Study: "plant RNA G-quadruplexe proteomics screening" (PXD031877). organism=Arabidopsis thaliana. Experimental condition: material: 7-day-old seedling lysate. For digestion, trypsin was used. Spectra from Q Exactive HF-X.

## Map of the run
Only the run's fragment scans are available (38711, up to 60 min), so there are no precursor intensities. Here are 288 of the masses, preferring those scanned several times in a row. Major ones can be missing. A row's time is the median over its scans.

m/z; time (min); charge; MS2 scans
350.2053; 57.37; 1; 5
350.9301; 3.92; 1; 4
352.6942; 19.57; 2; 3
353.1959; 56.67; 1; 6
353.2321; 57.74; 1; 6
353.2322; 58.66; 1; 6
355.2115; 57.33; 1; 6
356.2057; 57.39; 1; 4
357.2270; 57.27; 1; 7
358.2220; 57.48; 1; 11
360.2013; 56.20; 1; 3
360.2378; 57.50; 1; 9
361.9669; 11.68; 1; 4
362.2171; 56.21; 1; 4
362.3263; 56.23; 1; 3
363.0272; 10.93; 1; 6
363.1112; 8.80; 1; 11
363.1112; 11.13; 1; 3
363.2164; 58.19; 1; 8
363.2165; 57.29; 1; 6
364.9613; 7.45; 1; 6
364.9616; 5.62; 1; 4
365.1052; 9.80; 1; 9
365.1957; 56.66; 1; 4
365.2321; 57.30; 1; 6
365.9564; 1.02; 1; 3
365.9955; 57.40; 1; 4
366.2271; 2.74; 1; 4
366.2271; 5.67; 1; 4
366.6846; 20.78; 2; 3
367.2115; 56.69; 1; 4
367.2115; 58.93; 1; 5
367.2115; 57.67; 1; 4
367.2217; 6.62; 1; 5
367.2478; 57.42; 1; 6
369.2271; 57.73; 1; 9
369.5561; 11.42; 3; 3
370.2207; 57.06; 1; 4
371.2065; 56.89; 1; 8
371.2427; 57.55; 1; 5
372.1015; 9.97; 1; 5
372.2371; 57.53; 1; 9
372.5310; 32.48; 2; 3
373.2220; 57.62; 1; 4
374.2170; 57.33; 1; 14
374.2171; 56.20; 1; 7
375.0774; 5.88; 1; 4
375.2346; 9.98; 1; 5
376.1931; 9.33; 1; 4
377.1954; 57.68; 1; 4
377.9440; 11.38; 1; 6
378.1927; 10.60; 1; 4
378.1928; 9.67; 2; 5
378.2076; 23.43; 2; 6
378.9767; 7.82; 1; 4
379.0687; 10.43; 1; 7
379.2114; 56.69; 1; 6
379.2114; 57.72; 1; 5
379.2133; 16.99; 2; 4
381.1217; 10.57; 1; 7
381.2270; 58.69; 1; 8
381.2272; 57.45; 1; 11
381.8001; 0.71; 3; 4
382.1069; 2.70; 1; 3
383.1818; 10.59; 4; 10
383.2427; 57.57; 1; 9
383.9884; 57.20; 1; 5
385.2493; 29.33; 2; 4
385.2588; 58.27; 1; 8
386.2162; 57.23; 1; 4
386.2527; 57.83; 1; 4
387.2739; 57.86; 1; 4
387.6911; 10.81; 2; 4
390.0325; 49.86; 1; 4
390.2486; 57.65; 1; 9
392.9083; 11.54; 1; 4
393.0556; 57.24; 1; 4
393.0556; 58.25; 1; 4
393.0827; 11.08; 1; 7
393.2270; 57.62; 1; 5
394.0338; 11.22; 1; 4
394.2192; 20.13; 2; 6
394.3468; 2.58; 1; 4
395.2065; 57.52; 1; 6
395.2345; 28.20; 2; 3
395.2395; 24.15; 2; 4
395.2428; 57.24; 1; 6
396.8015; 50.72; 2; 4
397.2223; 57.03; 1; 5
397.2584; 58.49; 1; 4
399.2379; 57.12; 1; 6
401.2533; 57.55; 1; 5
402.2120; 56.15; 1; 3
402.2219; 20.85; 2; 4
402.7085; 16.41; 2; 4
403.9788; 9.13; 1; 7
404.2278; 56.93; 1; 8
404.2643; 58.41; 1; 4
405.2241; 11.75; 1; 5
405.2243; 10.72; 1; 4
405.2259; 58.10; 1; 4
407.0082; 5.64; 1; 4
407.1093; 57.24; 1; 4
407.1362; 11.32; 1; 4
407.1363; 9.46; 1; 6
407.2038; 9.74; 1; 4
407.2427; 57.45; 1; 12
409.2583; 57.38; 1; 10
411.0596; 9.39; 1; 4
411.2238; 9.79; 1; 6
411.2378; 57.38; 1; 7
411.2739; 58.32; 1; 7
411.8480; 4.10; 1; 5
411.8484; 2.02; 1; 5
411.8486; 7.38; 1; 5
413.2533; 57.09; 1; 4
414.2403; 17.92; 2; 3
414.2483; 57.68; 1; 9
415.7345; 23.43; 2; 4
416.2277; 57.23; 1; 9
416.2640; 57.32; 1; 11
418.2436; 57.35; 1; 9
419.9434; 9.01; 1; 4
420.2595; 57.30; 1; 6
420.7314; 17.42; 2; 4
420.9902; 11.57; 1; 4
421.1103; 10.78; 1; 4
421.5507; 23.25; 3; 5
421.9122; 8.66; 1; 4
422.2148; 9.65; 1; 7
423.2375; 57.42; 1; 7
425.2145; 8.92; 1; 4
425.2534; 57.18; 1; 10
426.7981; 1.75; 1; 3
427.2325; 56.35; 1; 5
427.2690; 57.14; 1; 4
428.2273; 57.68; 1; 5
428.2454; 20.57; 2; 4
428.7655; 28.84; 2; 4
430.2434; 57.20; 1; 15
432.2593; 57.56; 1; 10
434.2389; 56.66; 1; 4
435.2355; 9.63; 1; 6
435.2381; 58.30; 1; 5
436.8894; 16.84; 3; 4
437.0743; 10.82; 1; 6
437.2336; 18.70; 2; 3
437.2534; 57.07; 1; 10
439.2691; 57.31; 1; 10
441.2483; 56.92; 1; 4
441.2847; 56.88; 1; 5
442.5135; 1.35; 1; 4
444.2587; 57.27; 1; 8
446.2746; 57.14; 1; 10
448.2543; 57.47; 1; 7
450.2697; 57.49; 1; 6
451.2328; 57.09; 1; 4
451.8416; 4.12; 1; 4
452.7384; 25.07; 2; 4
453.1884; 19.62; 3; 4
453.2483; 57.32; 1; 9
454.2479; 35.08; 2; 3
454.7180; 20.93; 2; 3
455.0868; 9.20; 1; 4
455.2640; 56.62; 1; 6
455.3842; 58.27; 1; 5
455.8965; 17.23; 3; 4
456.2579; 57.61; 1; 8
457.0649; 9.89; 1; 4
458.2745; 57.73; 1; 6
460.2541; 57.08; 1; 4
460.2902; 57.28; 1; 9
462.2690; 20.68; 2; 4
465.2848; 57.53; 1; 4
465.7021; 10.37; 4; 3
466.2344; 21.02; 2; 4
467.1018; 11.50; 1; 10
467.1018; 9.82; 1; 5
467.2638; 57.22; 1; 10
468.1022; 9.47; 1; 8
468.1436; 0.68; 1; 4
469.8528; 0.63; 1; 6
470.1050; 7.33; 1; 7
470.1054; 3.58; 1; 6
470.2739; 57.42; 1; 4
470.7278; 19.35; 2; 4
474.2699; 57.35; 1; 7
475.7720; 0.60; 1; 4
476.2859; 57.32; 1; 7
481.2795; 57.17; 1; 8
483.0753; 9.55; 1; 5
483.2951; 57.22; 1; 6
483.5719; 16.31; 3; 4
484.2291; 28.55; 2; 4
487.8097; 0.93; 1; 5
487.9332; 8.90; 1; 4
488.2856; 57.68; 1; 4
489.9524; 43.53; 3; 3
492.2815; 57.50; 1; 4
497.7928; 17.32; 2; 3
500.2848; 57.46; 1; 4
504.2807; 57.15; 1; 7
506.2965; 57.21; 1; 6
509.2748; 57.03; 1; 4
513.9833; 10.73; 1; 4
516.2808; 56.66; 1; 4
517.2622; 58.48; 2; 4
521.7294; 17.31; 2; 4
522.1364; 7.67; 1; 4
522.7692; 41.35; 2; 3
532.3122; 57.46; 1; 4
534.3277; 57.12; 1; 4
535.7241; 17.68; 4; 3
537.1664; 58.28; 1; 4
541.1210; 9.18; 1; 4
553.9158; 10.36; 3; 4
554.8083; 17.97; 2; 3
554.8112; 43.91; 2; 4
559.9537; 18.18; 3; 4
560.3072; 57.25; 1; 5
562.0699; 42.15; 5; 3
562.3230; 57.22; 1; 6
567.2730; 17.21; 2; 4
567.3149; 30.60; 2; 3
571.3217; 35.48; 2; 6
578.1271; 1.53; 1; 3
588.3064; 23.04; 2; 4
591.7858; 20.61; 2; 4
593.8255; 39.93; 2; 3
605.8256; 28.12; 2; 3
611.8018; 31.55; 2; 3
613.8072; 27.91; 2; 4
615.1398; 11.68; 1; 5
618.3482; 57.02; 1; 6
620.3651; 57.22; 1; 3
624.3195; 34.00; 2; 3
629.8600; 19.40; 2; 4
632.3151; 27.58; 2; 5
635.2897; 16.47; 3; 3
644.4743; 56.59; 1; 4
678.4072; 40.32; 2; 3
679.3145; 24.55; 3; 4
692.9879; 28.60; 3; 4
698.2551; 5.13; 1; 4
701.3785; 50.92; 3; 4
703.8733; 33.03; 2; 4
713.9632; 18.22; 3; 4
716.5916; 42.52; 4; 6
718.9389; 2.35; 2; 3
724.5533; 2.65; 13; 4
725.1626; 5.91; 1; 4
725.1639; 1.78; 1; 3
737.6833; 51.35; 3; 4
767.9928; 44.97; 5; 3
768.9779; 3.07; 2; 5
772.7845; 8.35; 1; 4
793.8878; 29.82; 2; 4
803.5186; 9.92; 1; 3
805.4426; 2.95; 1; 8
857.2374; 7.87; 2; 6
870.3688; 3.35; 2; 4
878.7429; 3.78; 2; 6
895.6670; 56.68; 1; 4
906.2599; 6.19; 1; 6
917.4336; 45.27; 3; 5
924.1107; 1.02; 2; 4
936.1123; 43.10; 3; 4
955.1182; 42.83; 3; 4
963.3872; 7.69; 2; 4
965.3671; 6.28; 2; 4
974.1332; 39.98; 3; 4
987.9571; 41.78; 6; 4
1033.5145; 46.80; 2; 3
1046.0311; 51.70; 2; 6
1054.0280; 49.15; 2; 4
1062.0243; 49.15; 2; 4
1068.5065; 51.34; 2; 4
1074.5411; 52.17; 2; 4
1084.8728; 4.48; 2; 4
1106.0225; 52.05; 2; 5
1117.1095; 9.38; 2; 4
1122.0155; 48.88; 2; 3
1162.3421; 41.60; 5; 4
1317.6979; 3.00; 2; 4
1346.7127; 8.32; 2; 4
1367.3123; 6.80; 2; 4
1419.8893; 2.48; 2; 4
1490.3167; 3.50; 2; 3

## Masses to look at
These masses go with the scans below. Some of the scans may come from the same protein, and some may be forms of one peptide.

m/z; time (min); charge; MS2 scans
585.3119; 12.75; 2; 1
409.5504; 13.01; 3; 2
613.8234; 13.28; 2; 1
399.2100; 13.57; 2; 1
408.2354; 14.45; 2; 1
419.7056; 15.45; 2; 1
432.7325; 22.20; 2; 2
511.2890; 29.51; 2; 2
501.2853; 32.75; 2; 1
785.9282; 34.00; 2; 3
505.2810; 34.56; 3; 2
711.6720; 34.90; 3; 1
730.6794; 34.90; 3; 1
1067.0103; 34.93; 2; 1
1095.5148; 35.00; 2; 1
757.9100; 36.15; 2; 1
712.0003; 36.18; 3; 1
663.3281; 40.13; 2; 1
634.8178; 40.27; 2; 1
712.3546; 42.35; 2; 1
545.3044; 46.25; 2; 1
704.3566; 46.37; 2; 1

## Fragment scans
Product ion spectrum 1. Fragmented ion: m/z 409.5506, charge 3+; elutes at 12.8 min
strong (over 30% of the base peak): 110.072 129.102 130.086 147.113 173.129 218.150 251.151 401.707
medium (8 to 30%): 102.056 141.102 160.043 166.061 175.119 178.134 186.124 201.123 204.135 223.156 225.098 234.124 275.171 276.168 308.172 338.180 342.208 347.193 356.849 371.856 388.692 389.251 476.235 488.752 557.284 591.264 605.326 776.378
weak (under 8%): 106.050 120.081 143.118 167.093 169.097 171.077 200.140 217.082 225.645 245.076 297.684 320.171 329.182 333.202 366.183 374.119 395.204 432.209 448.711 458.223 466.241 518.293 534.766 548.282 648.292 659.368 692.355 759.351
Candidate: LHSIK[Carbamidomethyl]DEEAK
How sure: moderate, 70%
Other candidates: LHSIKD[Carbamidomethyl]EEAK (very low, 5%)
Too few site-determining ions to place the modification firmly.
From: Small ribosomal subunit protein eS4x (RPS4D, Q8VYK6) (or a close relative), if the peptide is right
What each peak is (best match): y1-H2O (129.102), immonium H (110.072), b2 (251.151), y1 (147.113), y1-NH3 (130.086), y2 (218.150), y5 (591.264), a2 (223.156), y6 (776.378), y9+++ (371.856), y9++ (557.284), y8++ (488.752), b3 (338.180), int(HS) (225.098), y4 (476.235), y2-NH3 (201.123), immonium E (102.056), y3 (347.193), y6++ (388.692), int(DE-CO) (217.082), b3-H2O (320.171), y3-H2O (329.182), int(DE) (245.076), y4-H2O (458.223), int(DEE) (374.119), y9-H2O++ (548.282), y6-NH3 (759.351), y2-H2O (200.140)

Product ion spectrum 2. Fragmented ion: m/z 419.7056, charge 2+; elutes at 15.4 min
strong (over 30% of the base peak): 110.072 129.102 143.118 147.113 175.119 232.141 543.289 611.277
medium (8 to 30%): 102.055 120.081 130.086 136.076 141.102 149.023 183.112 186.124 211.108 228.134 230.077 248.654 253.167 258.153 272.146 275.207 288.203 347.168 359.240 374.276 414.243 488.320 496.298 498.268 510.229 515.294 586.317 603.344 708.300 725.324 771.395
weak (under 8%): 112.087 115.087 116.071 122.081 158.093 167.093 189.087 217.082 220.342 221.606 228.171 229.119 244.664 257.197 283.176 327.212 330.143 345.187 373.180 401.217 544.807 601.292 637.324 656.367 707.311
Candidate: LNTYDGR
How sure: very high, 99%
From: Small ribosomal subunit protein eS4x (RPS4D, Q8VYK6) (or a close relative)
What each peak is: y2 (232.141), y1 (175.119), y5 (611.277), y3 (347.168), immonium Y (136.076), y6 (725.324), y6-NH3 (708.300), b2-NH3 (211.108), b2 (228.134), y4 (510.229), immonium R-NH3 (112.087), y6-H2O (707.311), y1-NH3 (158.093), y3-NH3 (330.143)

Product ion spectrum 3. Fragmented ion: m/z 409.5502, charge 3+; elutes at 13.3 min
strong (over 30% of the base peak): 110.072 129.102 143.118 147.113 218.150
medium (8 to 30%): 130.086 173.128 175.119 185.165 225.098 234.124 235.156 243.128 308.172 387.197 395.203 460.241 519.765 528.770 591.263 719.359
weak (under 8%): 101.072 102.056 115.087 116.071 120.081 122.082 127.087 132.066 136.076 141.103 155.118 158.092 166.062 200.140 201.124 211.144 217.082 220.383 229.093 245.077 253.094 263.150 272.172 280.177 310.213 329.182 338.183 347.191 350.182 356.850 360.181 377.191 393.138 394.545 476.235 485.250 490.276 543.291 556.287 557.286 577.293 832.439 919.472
Candidate: [Carbamidomethyl]-LHSIKDEEAK
How sure: moderate, 70%
From: Small ribosomal subunit protein eS4x (RPS4D, Q8VYK6) (or a close relative), if the peptide is right
What each peak is: a1 (143.118), y1-H2O (129.102), immonium H (110.072), y1 (147.113), y2 (218.150), y1-NH3 (130.086), y5 (591.263), y9++ (528.770), b2 (308.172), int(HS) (225.098), y9-H2O++ (519.765), y6 (719.359), b3 (395.203), y8++ (460.241), immonium E (102.056), b4-H2O (490.276), y2-NH3 (201.124), y3-H2O (329.182), y4 (476.235), int(DE) (245.077), b3-H2O (377.191), y6++ (360.181), y8 (919.472), y7 (832.439), a2 (280.177), y2-H2O (200.140), int(HSI) (338.183), y3 (347.191), int(DE-CO) (217.082)

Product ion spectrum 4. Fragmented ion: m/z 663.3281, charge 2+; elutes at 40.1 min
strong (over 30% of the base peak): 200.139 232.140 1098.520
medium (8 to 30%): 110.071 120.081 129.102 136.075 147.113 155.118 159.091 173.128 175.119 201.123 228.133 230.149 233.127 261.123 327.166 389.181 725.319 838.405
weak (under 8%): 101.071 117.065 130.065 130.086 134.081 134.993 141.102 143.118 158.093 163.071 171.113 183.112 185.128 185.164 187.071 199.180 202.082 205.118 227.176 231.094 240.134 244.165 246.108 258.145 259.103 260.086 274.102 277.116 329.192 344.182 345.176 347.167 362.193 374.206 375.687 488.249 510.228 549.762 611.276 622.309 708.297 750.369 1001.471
Against scan 2, the neutral mass is about 487.24 Da heavier. Recurring here: that scan's y1, y2, y3, y4, y5 and y6.
Candidate: [Carbamidomethyl]-GIPYLNTYDGR
How sure: moderate, 70%
From: Small ribosomal subunit protein eS4x (RPS4D, Q8VYK6) (or a close relative), if the peptide is right
What each peak is: a2 (200.139), y9 (1098.520), y2 (232.140), int(PY-CO) (233.127), int(PY) (261.123), immonium Y (136.075), y1 (175.119), y7 (838.405), b2 (228.133), y6 (725.319), y8 (1001.471), y9++ (549.762), y5 (611.276), y3 (347.167), b4 (488.249), y1-NH3 (158.093), int(IPY) (374.206), y4 (510.228), y6-NH3 (708.297)

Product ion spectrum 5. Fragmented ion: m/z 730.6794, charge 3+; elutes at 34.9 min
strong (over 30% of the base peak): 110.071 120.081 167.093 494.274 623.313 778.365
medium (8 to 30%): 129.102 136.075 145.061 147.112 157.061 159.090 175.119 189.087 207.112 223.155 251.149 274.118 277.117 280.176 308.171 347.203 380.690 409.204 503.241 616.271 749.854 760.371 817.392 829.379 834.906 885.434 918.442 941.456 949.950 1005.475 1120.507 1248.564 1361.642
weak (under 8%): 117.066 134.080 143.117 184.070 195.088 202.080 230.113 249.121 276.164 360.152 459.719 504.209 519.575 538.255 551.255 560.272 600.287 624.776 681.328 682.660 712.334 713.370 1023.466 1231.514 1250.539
Candidate: GSFETIH[Carbamidomethyl]IQDSTGHEFATR
How sure: moderate, 75%
From: Small ribosomal subunit protein eS4x (RPS4D, Q8VYK6) (or a close relative), if the peptide is right
What each peak is: immonium F (120.081), y5 (623.313), y13++ (778.365), immonium H (110.071), int(GH-CO) (167.093), y4 (494.274), y1 (175.119), y6++ (380.690), y11 (1248.564), y7 (817.392), b3-H2O (274.118), int(IH[Carbamidomethyl]) (308.171), y15++ (885.434), y12 (1361.642), y7++ (409.204), y6 (760.371), y10 (1120.507), y9 (1005.475), int(FE) (277.117), y9++ (503.241), y16++ (949.950), b7 (829.379), y14++ (834.906), int(ST) (189.087), int(IH[Carbamidomethyl]-CO) (280.176), y8 (918.442), b2 (145.061), y3 (347.203), y11-NH3++ (616.271), int(GH) (195.088), y12++ (681.328), a2 (117.066), int(H[Carbamidomethyl]IQD) (551.255), y17+++ (682.660), b5-H2O (504.209), int(FE-CO) (249.121), y2 (276.164), y8++ (459.719), y11++ (624.776)

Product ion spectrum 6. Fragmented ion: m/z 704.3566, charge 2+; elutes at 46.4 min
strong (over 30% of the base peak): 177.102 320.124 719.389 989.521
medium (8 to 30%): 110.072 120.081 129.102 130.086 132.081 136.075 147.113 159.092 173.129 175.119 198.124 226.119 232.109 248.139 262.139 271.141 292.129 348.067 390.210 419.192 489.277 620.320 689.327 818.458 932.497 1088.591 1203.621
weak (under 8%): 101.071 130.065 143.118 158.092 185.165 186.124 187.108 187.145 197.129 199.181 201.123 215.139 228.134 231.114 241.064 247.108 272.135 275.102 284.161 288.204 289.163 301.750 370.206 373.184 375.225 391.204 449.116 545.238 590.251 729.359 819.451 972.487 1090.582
Candidate: [Carbamidomethyl]-FDVGNVVMVTGGR
How sure: high, 90%
From: Small ribosomal subunit protein eS4x (RPS4D, Q8VYK6) (or a close relative)
What each peak is: a1 (177.102), b2 (320.124), y10 (989.521), y7 (719.389), immonium F (120.081), a2 (292.129), y11 (1088.591), y6 (620.320), y1 (175.119), y4 (390.210), y8 (818.458), int(VT-CO) (173.129), b3 (419.192), y9 (932.497), b6 (689.327), y12 (1203.621), y5 (489.277), int(VGN) (271.141), int(VT) (201.123), y3 (289.163), y4-NH3 (373.184), y10-NH3 (972.487), int(VGNV) (370.206), y1-NH3 (158.092), y3-NH3 (272.135)

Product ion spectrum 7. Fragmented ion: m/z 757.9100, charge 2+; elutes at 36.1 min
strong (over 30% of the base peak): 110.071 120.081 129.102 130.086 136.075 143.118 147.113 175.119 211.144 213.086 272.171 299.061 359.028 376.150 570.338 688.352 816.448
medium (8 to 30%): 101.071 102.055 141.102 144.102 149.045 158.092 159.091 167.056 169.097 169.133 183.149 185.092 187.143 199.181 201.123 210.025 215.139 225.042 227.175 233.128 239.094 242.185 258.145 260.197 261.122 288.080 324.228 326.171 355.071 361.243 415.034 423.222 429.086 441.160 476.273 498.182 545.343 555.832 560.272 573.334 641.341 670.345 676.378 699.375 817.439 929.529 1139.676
Candidate: YPDPLIKPN[Deamidated]DTIK
How sure: very high, 98%
From: Small ribosomal subunit protein eS4x (RPS4D, Q8VYK6) (or a close relative)
What each peak is: immonium Y (136.075), y1-H2O (129.102), y10++ (570.338), y6 (688.352), y1 (147.113), b3 (376.150), y1-NH3 (130.086), y7 (816.448), a2 (233.128), y10 (1139.676), y12++ (676.378), y4 (476.273), y8 (929.529), y3 (361.243), y6-H2O (670.345), int(PDPL) (423.222), int(DPL) (326.171), b6 (699.375), y2 (260.197), int(PLI) (324.228), b2 (261.122), y2-H2O (242.185)

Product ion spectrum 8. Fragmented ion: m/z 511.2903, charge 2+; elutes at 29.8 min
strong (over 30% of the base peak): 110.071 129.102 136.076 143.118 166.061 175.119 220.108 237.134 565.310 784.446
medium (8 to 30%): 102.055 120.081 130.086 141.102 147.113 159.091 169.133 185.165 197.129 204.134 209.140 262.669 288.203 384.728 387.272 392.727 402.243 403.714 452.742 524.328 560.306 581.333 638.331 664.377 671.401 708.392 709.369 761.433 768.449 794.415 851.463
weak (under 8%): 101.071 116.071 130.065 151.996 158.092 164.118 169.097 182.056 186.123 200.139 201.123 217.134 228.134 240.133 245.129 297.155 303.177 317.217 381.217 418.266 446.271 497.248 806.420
Candidate: [Carbamidomethyl]-LGNVYTIGK
How sure: moderate, 70%
From: Small ribosomal subunit protein eS4x (RPS4D, Q8VYK6) (or a close relative), if the peptide is right
What each peak is: a1 (143.118), y1-H2O (129.102), immonium Y (136.076), y2 (204.134), y1 (147.113), y1-NH3 (130.086), y8 (851.463), y5 (581.333), y4-NH3++ (201.123), y2-H2O (186.123), y3 (317.217), b2 (228.134), y4 (418.266), a2 (200.139)

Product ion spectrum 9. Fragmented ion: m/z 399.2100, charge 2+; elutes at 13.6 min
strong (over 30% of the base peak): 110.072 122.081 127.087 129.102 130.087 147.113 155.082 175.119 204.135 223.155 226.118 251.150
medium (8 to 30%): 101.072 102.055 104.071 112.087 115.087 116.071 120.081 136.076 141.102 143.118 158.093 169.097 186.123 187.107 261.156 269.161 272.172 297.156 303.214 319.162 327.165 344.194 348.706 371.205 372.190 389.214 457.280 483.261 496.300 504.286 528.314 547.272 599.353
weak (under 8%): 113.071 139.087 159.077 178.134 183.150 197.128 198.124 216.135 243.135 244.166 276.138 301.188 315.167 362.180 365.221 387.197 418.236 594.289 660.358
Candidate: HIQ[Deamidated]VDGK
How sure: very high, 99%
From: Small ribosomal subunit protein eS4x (RPS4D, Q8VYK6) (or a close relative)
What each peak is: y1-H2O (129.102), immonium H (110.072), y2 (204.135), a2 (223.155), y1-NH3 (130.087), b2 (251.150), y1 (147.113), y2-H2O (186.123), y2-NH3 (187.107), y3 (319.162), y5 (547.272), y4 (418.236), b5 (594.289), b3-H2O (362.180), y6 (660.358)

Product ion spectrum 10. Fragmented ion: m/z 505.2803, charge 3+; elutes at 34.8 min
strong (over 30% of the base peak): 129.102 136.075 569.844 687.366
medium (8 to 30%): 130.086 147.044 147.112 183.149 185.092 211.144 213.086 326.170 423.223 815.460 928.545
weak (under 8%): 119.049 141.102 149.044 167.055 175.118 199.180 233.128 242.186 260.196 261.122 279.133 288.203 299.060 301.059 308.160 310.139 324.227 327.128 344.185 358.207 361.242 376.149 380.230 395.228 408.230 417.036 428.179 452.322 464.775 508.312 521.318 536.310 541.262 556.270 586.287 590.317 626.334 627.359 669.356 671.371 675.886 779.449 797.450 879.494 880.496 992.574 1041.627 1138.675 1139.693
Compared with scan 7, this peptide measures about 0.99 Da lighter. Recurring here: scan 7's b2, b3, y1, y2 and y3. Shifted by that mass, divided by the ion's charge: scan 7's y6 to 687.366, y7 to 815.460, y8 to 928.545, y10 to 1138.675, y10++ to 569.844.
Candidate: YPDPLIKPNDTIK
How sure: very high, 99%
From: Small ribosomal subunit protein eS4x (RPS4D, Q8VYK6) (or a close relative)
What each peak is: immonium Y (136.075), y10++ (569.844), y6 (687.366), y1-H2O (129.102), int(PD) (213.086), int(PL) (211.144), y1 (147.112), int(PL-CO) (183.149), y7 (815.460), int(PD-CO) (185.092), y8 (928.545), y1-NH3 (130.086), int(PDPL) (423.223), int(DPL) (326.170), int(PLI) (324.227), a2 (233.128), y12++ (675.886), y11++ (627.359), y3 (361.242), b3 (376.149), y6-H2O (669.356), y2-H2O (242.186), int(PDPLI) (536.310), int(PDP) (310.139), int(PNDT) (428.179), int(PND) (327.128), y10 (1138.675), b2 (261.122), y2 (260.196), y6++ (344.185), int(PNDTI) (541.262), b5 (586.287), y5 (590.317), y9 (1041.627), y8++ (464.775), y10+++ (380.230), y7-H2O (797.450), y7++ (408.230), y9++ (521.318), int(PLIK) (452.322)

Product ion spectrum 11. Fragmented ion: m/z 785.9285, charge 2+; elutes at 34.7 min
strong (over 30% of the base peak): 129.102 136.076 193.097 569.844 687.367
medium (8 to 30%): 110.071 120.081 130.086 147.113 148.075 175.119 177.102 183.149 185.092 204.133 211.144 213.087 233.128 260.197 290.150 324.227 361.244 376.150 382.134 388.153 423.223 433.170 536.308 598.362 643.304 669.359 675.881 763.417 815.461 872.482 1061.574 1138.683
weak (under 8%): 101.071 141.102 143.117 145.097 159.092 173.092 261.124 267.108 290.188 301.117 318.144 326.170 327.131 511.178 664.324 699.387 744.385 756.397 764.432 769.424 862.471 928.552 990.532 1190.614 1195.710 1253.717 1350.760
Against scan 10, the neutral mass is about 57.02 Da heavier. Shared peaks include scan 10's y2, y3, y6, y7, y8, y10, y10++ and y12++. Moved by the same mass: that scan's b2 to 318.144, b3 to 433.170, b5 to 643.304.
Candidate: [Carbamidomethyl]-YPDPLIKPNDTIK
How sure: high, 85%
From: Small ribosomal subunit protein eS4x (RPS4D, Q8VYK6) (or a close relative)
What each peak is: a1 (193.097), y6 (687.367), y10++ (569.844), y1-H2O (129.102), immonium Y (136.076), y1 (147.113), y10 (1138.683), int(PD) (213.087), int(PL) (211.144), y7 (815.461), b3 (433.170), y1-NH3 (130.086), a2 (290.150), y12++ (675.881), int(PDPL) (423.223), b5 (643.304), int(PL-CO) (183.149), y3 (361.244), int(PLI) (324.227), y6-H2O (669.359), y2 (260.197), int(PDPLI) (536.308), int(PD-CO) (185.092), y8 (928.552), y12 (1350.760), int(DPL) (326.170), b6 (756.397), int(PND) (327.131), b2 (318.144), y11 (1253.717)

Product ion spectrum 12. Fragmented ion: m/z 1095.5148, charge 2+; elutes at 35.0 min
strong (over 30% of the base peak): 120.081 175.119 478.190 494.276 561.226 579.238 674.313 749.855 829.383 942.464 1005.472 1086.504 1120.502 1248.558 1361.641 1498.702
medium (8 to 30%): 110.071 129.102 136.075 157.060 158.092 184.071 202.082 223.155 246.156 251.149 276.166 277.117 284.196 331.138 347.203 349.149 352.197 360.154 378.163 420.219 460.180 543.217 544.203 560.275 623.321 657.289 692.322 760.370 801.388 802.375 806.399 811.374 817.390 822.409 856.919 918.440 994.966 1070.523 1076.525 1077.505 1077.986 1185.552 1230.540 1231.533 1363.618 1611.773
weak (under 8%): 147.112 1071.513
Candidate: [Carbamidomethyl]-GSFETIHIQDSTGHEFATR
How sure: moderate, 75%
From: Small ribosomal subunit protein eS4x (RPS4D, Q8VYK6) (or a close relative), if the peptide is right
What each peak is: y11 (1248.558), b7 (829.383), y13 (1498.702), b5-H2O (561.226), y12 (1361.641), y9 (1005.472), y1 (175.119), y13++ (749.855), b6-H2O (674.313), y10 (1120.502), immonium F (120.081), b8 (942.464), parent-H2O++ (1086.504), b5 (579.238), y4 (494.276), b4 (478.190), y7 (817.390), immonium H (110.071), b3-H2O (331.138), int(IH) (251.149), int(FET-H2O) (360.154), b10 (1185.552), y3 (347.203), y15++ (856.919), int(IH-CO) (223.155), y11-NH3 (1231.533), b2 (202.082), y14++ (806.399), int(FET) (378.163), y6 (760.370), b9 (1070.523), y8 (918.440), y14 (1611.773), a7 (801.388), y2 (276.166), y11-H2O (1230.540), b2-H2O (184.071), b6 (692.322), y1-NH3 (158.092), b3 (349.149), b4-H2O (460.180), b7-H2O (811.374), int(FE) (277.117), y17++ (994.966), int(TIH) (352.197)

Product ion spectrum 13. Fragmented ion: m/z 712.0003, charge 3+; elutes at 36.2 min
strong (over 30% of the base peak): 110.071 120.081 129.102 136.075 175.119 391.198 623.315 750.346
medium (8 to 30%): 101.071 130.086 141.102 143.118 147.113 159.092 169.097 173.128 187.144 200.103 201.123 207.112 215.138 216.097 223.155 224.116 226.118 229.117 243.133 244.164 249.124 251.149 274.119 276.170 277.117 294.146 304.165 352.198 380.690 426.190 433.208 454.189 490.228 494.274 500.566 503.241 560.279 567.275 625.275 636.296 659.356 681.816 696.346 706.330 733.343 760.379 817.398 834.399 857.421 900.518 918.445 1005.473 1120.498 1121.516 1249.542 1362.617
Candidate: GSFETIHIQ[Deamidated]DSTGHEFATR
How sure: very high, 99%
From: Small ribosomal subunit protein eS4x (RPS4D, Q8VYK6) (or a close relative)
What each peak is: immonium F (120.081), immonium H (110.071), y13++ (750.346), y1 (175.119), y5 (623.315), int(IH) (251.149), y4 (494.274), int(IH-CO) (223.155), y2 (276.170), y11 (1249.542), b3-H2O (274.119), int(FE) (277.117), y12++ (681.816), y7 (817.398), y9++ (503.241), y6++ (380.690), int(TI) (215.138), int(IQ[Deamidated]) (243.133), int(TIH) (352.198), int(TI-CO) (187.144), y9 (1005.473), y11++ (625.275), y10 (1120.498), int(FE-CO) (249.124), parent-NH3+++ (706.330), y6 (760.379), y12 (1362.617), y8 (918.445), y15++ (857.421)

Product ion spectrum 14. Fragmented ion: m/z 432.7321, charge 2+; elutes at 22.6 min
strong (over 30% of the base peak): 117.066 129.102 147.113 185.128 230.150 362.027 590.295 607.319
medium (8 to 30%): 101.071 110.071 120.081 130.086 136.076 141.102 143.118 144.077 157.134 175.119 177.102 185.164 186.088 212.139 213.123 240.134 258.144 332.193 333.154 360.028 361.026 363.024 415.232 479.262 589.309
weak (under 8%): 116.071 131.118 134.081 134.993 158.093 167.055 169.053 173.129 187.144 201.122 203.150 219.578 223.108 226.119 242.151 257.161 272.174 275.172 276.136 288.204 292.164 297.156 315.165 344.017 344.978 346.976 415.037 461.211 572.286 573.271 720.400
Candidate: [Carbamidomethyl]-SIQFGQK
How sure: moderate, 80%
From: Small ribosomal subunit protein eS4x (RPS4D, Q8VYK6) (or a close relative), if the peptide is right
What each peak is: a2 (230.150), y1-H2O (129.102), b5 (590.295), y5 (607.319), y1 (147.113), a1 (117.066), y4 (479.262), immonium F (120.081), y3 (332.193), y1-NH3 (130.086), b2 (258.144), immonium Q (101.071), int(QFG) (333.154), y4++ (240.134), int(GQ) (186.088), int(GQ-CO) (158.093), y6 (720.400), int(QFGQ) (461.211), y2 (275.172), b5-NH3 (573.271), int(IQ) (242.151), y2-H2O (257.161), y3-NH3 (315.165), int(QF) (276.136), b5-H2O (572.286)

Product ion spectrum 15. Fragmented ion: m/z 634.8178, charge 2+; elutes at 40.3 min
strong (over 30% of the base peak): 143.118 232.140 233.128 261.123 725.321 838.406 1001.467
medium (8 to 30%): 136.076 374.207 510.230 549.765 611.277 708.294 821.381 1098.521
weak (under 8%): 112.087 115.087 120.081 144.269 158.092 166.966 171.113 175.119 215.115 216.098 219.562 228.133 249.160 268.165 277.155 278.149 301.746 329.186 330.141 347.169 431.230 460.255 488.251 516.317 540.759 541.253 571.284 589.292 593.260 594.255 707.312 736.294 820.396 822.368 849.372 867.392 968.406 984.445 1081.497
Relative to scan 2, the neutral mass is about 430.22 Da heavier. The peaks in common include scan 2's y1, y2, y3, y4, y5 and y6.
Candidate: GIPYLNTYDGR
How sure: very high, 99%
From: Small ribosomal subunit protein eS4x (RPS4D, Q8VYK6) (or a close relative)
What each peak is: int(PY-CO) (233.128), y7 (838.406), int(PY) (261.123), y2 (232.140), y6 (725.321), a2 (143.118), y8 (1001.467), y9 (1098.521), y5 (611.277), y9++ (549.765), immonium Y (136.076), int(IPY) (374.207), y6-NH3 (708.294), y4 (510.230), y7-NH3 (821.381), int(YL-CO) (249.160), b2 (171.113), y3 (347.169), y1 (175.119), int(PYLN) (488.251), y1-NH3 (158.092), y8-NH3 (984.445), y9-NH3++ (541.253), y7-H2O (820.396), b4 (431.230), int(NT) (216.098), int(YL) (277.155), y9-H2O++ (540.759), y6-H2O (707.312), b3 (268.165), y3-NH3 (330.141), y2-NH3 (215.115), y9-NH3 (1081.497), immonium R-NH3 (112.087), int(LN) (228.133), y5-NH3 (594.255)

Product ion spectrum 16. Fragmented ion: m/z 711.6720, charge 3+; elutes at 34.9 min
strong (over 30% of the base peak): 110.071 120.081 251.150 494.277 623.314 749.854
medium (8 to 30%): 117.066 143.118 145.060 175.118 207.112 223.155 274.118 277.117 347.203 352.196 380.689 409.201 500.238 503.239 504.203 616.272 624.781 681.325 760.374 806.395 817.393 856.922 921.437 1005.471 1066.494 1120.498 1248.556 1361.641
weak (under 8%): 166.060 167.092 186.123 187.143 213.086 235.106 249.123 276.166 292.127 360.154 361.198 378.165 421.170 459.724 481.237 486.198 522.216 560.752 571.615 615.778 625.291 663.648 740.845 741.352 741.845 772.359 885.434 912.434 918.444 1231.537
Against scan 13, the neutral mass is about 0.98 Da lighter. Shared peaks include that scan's y5, y6, y6++, y7, y8, y9, y9++ and y10. Moved by the same mass, divided by the ion's charge: that scan's y11 to 1248.556, y11++ to 624.781, y12 to 1361.641, y12++ to 681.325, y13++ to 749.854.
Candidate: GSFETIHIQDSTGHEFATR
How sure: very high, 99%
From: Small ribosomal subunit protein eS4x (RPS4D, Q8VYK6) (or a close relative)
What each peak is: immonium F (120.081), y13++ (749.854), immonium H (110.071), y5 (623.314), int(IH) (251.150), y11 (1248.556), int(IH-CO) (223.155), b3-H2O (274.118), y7 (817.393), y6++ (380.689), y1 (175.118), int(FE) (277.117), y12++ (681.325), y9 (1005.471), y10 (1120.498), y9++ (503.239), int(TIH) (352.196), y6 (760.374), y12 (1361.641), y11-NH3++ (616.272), y15++ (856.922), int(SF-CO) (207.112), y14++ (806.395), y16++ (921.437), y3 (347.203), b2 (145.060), a2 (117.066), y7++ (409.201), y11++ (624.781), b5-H2O (504.203), y8 (918.444), b7 (772.359), y13-H2O++ M+1 (741.352), int(FET) (378.165), y11-NH3 (1231.537), int(FE-CO) (249.123), int(FET-H2O) (360.154), y16-H2O++ (912.434), int(ETIH) (481.237), y17+++ (663.648), b3 (292.127), y2 (276.166), b5 (522.216), y11-H2O++ (615.778), y8++ (459.724), int(SF) (235.106), y10++ (560.752), b4 (421.170), y13-H2O++ (740.845)

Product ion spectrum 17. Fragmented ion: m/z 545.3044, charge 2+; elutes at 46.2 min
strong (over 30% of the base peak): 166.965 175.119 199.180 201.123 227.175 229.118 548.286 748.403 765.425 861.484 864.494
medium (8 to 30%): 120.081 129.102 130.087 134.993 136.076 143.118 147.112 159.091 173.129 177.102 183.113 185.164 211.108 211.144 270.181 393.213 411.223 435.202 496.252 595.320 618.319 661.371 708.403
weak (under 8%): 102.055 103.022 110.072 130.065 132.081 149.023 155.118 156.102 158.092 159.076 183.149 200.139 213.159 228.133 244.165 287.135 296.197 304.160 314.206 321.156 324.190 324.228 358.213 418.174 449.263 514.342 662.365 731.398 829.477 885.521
Candidate: EVISILMQ[Deamidated]R
How sure: very high, 99%
From: Small ribosomal subunit protein eS4x (RPS4D, Q8VYK6) (or a close relative)
What each peak is: a2 (201.123), y6 (748.403), y4 (548.286), y1 (175.119), y7 (861.484), b2 (229.118), y5 (661.371), y3 (435.202), b2-H2O (211.108), b4-H2O (411.223), a1 (102.055), y1-NH3 (158.092), y2-NH3 (287.135), b3-H2O (324.190), y2 (304.160), int(ILM) (358.213), a3 (314.206), y3-NH3 (418.174)

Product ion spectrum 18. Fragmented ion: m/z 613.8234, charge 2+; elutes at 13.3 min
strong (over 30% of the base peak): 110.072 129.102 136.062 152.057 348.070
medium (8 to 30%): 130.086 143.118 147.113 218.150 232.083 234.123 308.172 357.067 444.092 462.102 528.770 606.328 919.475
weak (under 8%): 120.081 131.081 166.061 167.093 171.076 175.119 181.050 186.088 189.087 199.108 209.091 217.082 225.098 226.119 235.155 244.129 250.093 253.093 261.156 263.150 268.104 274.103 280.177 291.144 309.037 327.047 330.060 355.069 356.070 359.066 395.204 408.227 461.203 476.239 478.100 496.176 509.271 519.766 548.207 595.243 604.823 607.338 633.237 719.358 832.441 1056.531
Candidate: [Carbamidomethyl]-LHSIKDEEAK
How sure: high, 90%
From: Small ribosomal subunit protein eS4x (RPS4D, Q8VYK6) (or a close relative)
What each peak is: immonium H (110.072), y1-H2O (129.102), a1 (143.118), y8 (919.475), y1 (147.113), y1-NH3 (130.086), y9++ (528.770), y2 (218.150), b2 (308.172), y9-H2O++ (519.766), a2 (280.177), y4 (476.239), y6 (719.358), parent-H2O++ (604.823), b3 (395.204), y7 (832.441), y9 (1056.531)

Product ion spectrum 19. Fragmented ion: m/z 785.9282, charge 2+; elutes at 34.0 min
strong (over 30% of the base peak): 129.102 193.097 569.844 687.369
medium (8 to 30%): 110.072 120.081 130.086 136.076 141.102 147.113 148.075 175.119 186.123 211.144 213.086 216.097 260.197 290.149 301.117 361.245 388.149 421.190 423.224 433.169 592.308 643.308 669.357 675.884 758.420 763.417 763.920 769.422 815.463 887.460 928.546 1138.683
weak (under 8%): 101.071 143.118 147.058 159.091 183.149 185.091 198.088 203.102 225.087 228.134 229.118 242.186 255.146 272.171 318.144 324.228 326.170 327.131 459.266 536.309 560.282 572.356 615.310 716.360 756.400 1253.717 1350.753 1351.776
Same precursor as scan 11. The peaks in common include that scan's y6, y7, y8, y10, y10++, y11, y12 and y12++.
Candidate: [Carbamidomethyl]-YPDPLIKPNDTIK
How sure: high, 85%
From: Small ribosomal subunit protein eS4x (RPS4D, Q8VYK6) (or a close relative)
What each peak is: a1 (193.097), y6 (687.369), y10++ (569.844), y1-H2O (129.102), y1 (147.113), y10 (1138.683), y7 (815.463), b3 (433.169), immonium Y (136.076), y12++ (675.884), int(PL) (211.144), y1-NH3 (130.086), int(PD) (213.086), b5 (643.308), int(PDPL) (423.224), y3 (361.245), a2 (290.149), y8 (928.546), y2 (260.197), y6-H2O (669.357), int(PL-CO) (183.149), b2 (318.144), y12 (1350.753), int(PDPLI) (536.309), y11 (1253.717), int(PLI) (324.228), int(PND) (327.131), y2-H2O (242.186), int(DPL) (326.170), int(PD-CO) (185.091), a5 (615.310)

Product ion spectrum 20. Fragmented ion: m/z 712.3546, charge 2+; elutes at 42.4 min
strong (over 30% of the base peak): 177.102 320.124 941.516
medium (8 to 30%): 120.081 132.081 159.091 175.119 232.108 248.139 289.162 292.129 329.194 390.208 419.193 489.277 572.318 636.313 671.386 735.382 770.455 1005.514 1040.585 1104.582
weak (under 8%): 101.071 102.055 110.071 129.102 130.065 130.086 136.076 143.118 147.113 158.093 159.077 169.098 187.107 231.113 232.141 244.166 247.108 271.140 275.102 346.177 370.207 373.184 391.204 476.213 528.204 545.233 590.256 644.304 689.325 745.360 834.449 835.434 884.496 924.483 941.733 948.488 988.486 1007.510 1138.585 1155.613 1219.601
Compared with scan 6, the neutral mass is about 16.00 Da heavier. Shared peaks include scan 6's b2, b3, b6, y1, y3, y4 and y5. Moved by the same mass: that scan's y6 to 636.313, y7 to 735.382, y8 to 834.449, y9 to 948.488, y10 to 1005.514.
Candidate: [Carbamidomethyl]-FDVGNVVM[Oxidation]VTGGR
How sure: high, 85%
From: Small ribosomal subunit protein eS4x (RPS4D, Q8VYK6) (or a close relative)
What each peak is: a1 (177.102), b2 (320.124), y10-CH4SO (941.516), a2 (292.129), y10 (1005.514), y7-CH4SO (671.386), y11-CH4SO (1040.585), y7 (735.382), y6 (636.313), y4 (390.208), b3 (419.193), immonium F (120.081), y11 (1104.582), y1 (175.119), y3 (289.162), y5 (489.277), y8-CH4SO (770.455), y6-CH4SO (572.318), b6 (689.325), y12-CH4SO (1155.613), y9 (948.488), y9-CH4SO (884.496), b5 (590.256), y8 (834.449), int(VGN) (271.140), y12 (1219.601), int(VGNV) (370.207), y2 (232.141), b4 (476.213), y4-NH3 (373.184), y10-NH3 (988.486), int(VVM[Oxidation]) (346.177), y1-NH3 (158.093), int(TG) (159.077)

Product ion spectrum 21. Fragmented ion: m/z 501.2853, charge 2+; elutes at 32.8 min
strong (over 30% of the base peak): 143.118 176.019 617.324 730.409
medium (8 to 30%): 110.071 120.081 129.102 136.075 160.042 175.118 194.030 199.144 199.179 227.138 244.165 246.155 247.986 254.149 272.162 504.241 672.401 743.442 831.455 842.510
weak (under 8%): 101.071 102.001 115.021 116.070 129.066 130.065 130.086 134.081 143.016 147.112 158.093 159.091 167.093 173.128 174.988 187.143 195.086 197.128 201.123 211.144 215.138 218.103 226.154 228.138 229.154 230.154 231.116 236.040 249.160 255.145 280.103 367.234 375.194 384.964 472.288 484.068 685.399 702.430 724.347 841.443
Candidate: [Carbamidomethyl]-LTIIEEAR
How sure: high, 85%
From: Small ribosomal subunit protein eS4x (RPS4D, Q8VYK6) (or a close relative)
What each peak is: a1 (143.118), y6 (730.409), y5 (617.324), y1 (175.118), y7 (831.455), b2-H2O (254.149), y2 (246.155), a2 (244.165), y4 (504.241), b2 (272.162), y3 (375.194), b3-H2O (367.234), int(TI-CO) (187.143), y1-NH3 (158.093), int(TI) (215.138), int(TI-H2O) (197.128)

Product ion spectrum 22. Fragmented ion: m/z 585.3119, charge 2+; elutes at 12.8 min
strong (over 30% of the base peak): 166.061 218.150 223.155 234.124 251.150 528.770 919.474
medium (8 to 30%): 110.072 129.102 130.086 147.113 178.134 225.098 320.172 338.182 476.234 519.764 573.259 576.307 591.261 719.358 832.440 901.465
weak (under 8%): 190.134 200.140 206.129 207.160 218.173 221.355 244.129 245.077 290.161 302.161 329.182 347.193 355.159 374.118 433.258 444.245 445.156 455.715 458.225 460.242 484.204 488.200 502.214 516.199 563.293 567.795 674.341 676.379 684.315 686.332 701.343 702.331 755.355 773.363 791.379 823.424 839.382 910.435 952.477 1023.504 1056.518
Against scan 18, the neutral mass is about 57.02 Da lighter. The peaks in common include that scan's y1, y2, y4, y6, y7, y8 and y9++. Shifted by that mass: that scan's b2 to 251.150, b3 to 338.182.
Candidate: LHSIKDEEAK
How sure: very high, 99%
From: Small ribosomal subunit protein eS4x (RPS4D, Q8VYK6) (or a close relative)
What each peak is: b2 (251.150), y8 (919.474), y9++ (528.770), a2 (223.155), y2 (218.150), immonium H (110.072), y1-H2O (129.102), b3 (338.182), y1 (147.113), y6 (719.358), y9-H2O++ (519.764), y7 (832.440), b3-H2O (320.172), y1-NH3 (130.086), y5 (591.261), y4 (476.234), int(HS) (225.098), parent-H2O++ (576.307), y8-H2O (901.465), y6-NH3 (702.331), y3 (347.193), y2-H2O (200.140), b8 (952.477), b4-H2O (433.258), int(KDEE) (502.214), y4-H2O (458.225), y3-H2O (329.182), b9 (1023.504), int(SIKD) (444.245), int(DEEA) (445.156), int(DE) (245.077), int(DEE) (374.118), int(KD) (244.129), y8++ (460.242), b6-H2O (676.379), y6-H2O (701.343), b7 (823.424)

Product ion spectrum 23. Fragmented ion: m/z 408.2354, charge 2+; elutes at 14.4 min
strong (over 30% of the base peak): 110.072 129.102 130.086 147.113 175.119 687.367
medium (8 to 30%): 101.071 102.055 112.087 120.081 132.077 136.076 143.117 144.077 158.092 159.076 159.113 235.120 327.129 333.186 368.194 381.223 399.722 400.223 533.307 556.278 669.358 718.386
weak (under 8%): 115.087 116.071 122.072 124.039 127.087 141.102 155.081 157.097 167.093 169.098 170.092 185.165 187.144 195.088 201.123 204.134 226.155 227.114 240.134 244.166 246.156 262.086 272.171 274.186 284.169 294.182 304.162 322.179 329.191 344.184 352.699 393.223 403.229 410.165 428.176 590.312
Against scan 10, the neutral mass is about 698.36 Da lighter. Shared peaks include that scan's y1, y5, y6 and y6++.
Candidate: KPNDTIK
How sure: high, 85%
From: Small ribosomal subunit protein eS4x (RPS4D, Q8VYK6) (or a close relative)
What each peak is: y1-H2O (129.102), y1 (147.113), y1-NH3 (130.086), y6 (687.367), b6 (669.358), int(PND) (327.129), b5 (556.278), parent-NH3++ M+1 (400.223), parent-NH3++ (399.722), y6++ (344.184), y5 (590.312), int(PNDT) (428.176), b2 (226.155)

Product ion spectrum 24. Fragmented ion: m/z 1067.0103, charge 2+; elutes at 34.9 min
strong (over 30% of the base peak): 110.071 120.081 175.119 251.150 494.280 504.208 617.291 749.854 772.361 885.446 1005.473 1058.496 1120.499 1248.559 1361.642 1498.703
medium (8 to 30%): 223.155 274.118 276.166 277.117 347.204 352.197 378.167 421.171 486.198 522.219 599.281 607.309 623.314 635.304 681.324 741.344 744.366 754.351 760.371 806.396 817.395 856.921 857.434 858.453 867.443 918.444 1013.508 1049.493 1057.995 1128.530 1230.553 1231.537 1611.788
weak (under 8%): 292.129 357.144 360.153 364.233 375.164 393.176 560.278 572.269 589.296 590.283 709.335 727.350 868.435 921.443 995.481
The same neutral mass as scan 16, at another charge and at about the same time. Recurring here: that scan's y10, y11, y12, y12++, y13++, y14++, y15++ and y16++.
Candidate: GSFETIHIQDSTGHEFATR
How sure: high, 90%
From: Small ribosomal subunit protein eS4x (RPS4D, Q8VYK6) (or a close relative)
What each peak is: y11 (1248.559), y13++ (749.854), b7 (772.361), y9 (1005.473), y13 (1498.703), y12 (1361.642), b8 (885.446), y10 (1120.499), b5-H2O (504.208), parent-NH3++ (1058.496), b6-H2O (617.291), immonium H (110.071), y1 (175.119), int(IH) (251.150), immonium F (120.081), a7 (744.366), b5 (522.219), int(IH-CO) (223.155), parent-H2O++ (1057.995), y11-NH3 (1231.537), y7 (817.395), y5 (623.314), b3-H2O (274.118), b10 (1128.530), y3 (347.204), int(FE) (277.117), b7-H2O (754.351), y14++ (806.396), y2 (276.166), b4 (421.171), y8 (918.444), y15++ (856.921), y6 (760.371), b6 (635.304), b9 (1013.508), a6 (607.309), y11-H2O (1230.553), int(TIH) (352.197), b11-H2O++ (599.281), b8-H2O (867.443), int(FET) (378.167), y13-NH3++ (741.344), y12++ (681.324), y14 (1611.788), a4 (393.176), b3 (292.129), int(FET-H2O) (360.153), y16++ (921.443), int(IHI) (364.233)

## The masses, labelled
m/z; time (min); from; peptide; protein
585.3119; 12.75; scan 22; LHSIKDEEAK; RPS4D (or a close relative)
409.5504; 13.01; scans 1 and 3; [Carbamidomethyl]-LHSIKDEEAK (uncertain); RPS4D (or a close relative), if the peptide is right
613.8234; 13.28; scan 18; [Carbamidomethyl]-LHSIKDEEAK; RPS4D (or a close relative)
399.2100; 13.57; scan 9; HIQ[Deamidated]VDGK; RPS4D (or a close relative)
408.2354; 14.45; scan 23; KPNDTIK; RPS4D (or a close relative)
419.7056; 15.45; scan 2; LNTYDGR; RPS4D (or a close relative)
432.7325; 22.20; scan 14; [Carbamidomethyl]-SIQFGQK (uncertain); RPS4D (or a close relative), if the peptide is right
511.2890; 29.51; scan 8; [Carbamidomethyl]-LGNVYTIGK (uncertain); RPS4D (or a close relative), if the peptide is right
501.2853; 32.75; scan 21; [Carbamidomethyl]-LTIIEEAR; RPS4D (or a close relative)
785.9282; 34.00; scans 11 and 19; [Carbamidomethyl]-YPDPLIKPNDTIK; RPS4D (or a close relative)
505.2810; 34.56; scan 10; YPDPLIKPNDTIK; RPS4D (or a close relative)
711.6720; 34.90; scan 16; GSFETIHIQDSTGHEFATR; RPS4D (or a close relative)
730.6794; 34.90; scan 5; GSFETIH[Carbamidomethyl]IQDSTGHEFATR (uncertain); RPS4D (or a close relative), if the peptide is right
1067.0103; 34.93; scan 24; GSFETIHIQDSTGHEFATR; RPS4D (or a close relative)
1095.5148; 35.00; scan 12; [Carbamidomethyl]-GSFETIHIQDSTGHEFATR (uncertain); RPS4D (or a close relative), if the peptide is right
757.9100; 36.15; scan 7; YPDPLIKPN[Deamidated]DTIK; RPS4D (or a close relative)
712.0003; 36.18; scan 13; GSFETIHIQ[Deamidated]DSTGHEFATR; RPS4D (or a close relative)
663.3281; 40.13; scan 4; [Carbamidomethyl]-GIPYLNTYDGR (uncertain); RPS4D (or a close relative), if the peptide is right
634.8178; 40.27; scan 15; GIPYLNTYDGR; RPS4D (or a close relative)
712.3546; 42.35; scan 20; [Carbamidomethyl]-FDVGNVVM[Oxidation]VTGGR; RPS4D (or a close relative)
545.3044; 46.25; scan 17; EVISILMQ[Deamidated]R; RPS4D (or a close relative)
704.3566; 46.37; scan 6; [Carbamidomethyl]-FDVGNVVMVTGGR; RPS4D (or a close relative)

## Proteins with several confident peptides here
- Scans 2, 6, 7, 9, 10, 11, 13, 15, 16, 17, 18, 19, 20, 21, 22, 23 and 24: 10 peptides of Small ribosomal subunit protein eS4x (RPS4D, Q8VYK6). These scans cover residues 60-75, 111-120, 135-145, 149-161, 175-187, 203-221 and 246-253 of its 262 residues. Each could also come from a close relative. Scans 1, 3, 4, 5, 8, 12 and 14 may belong here too.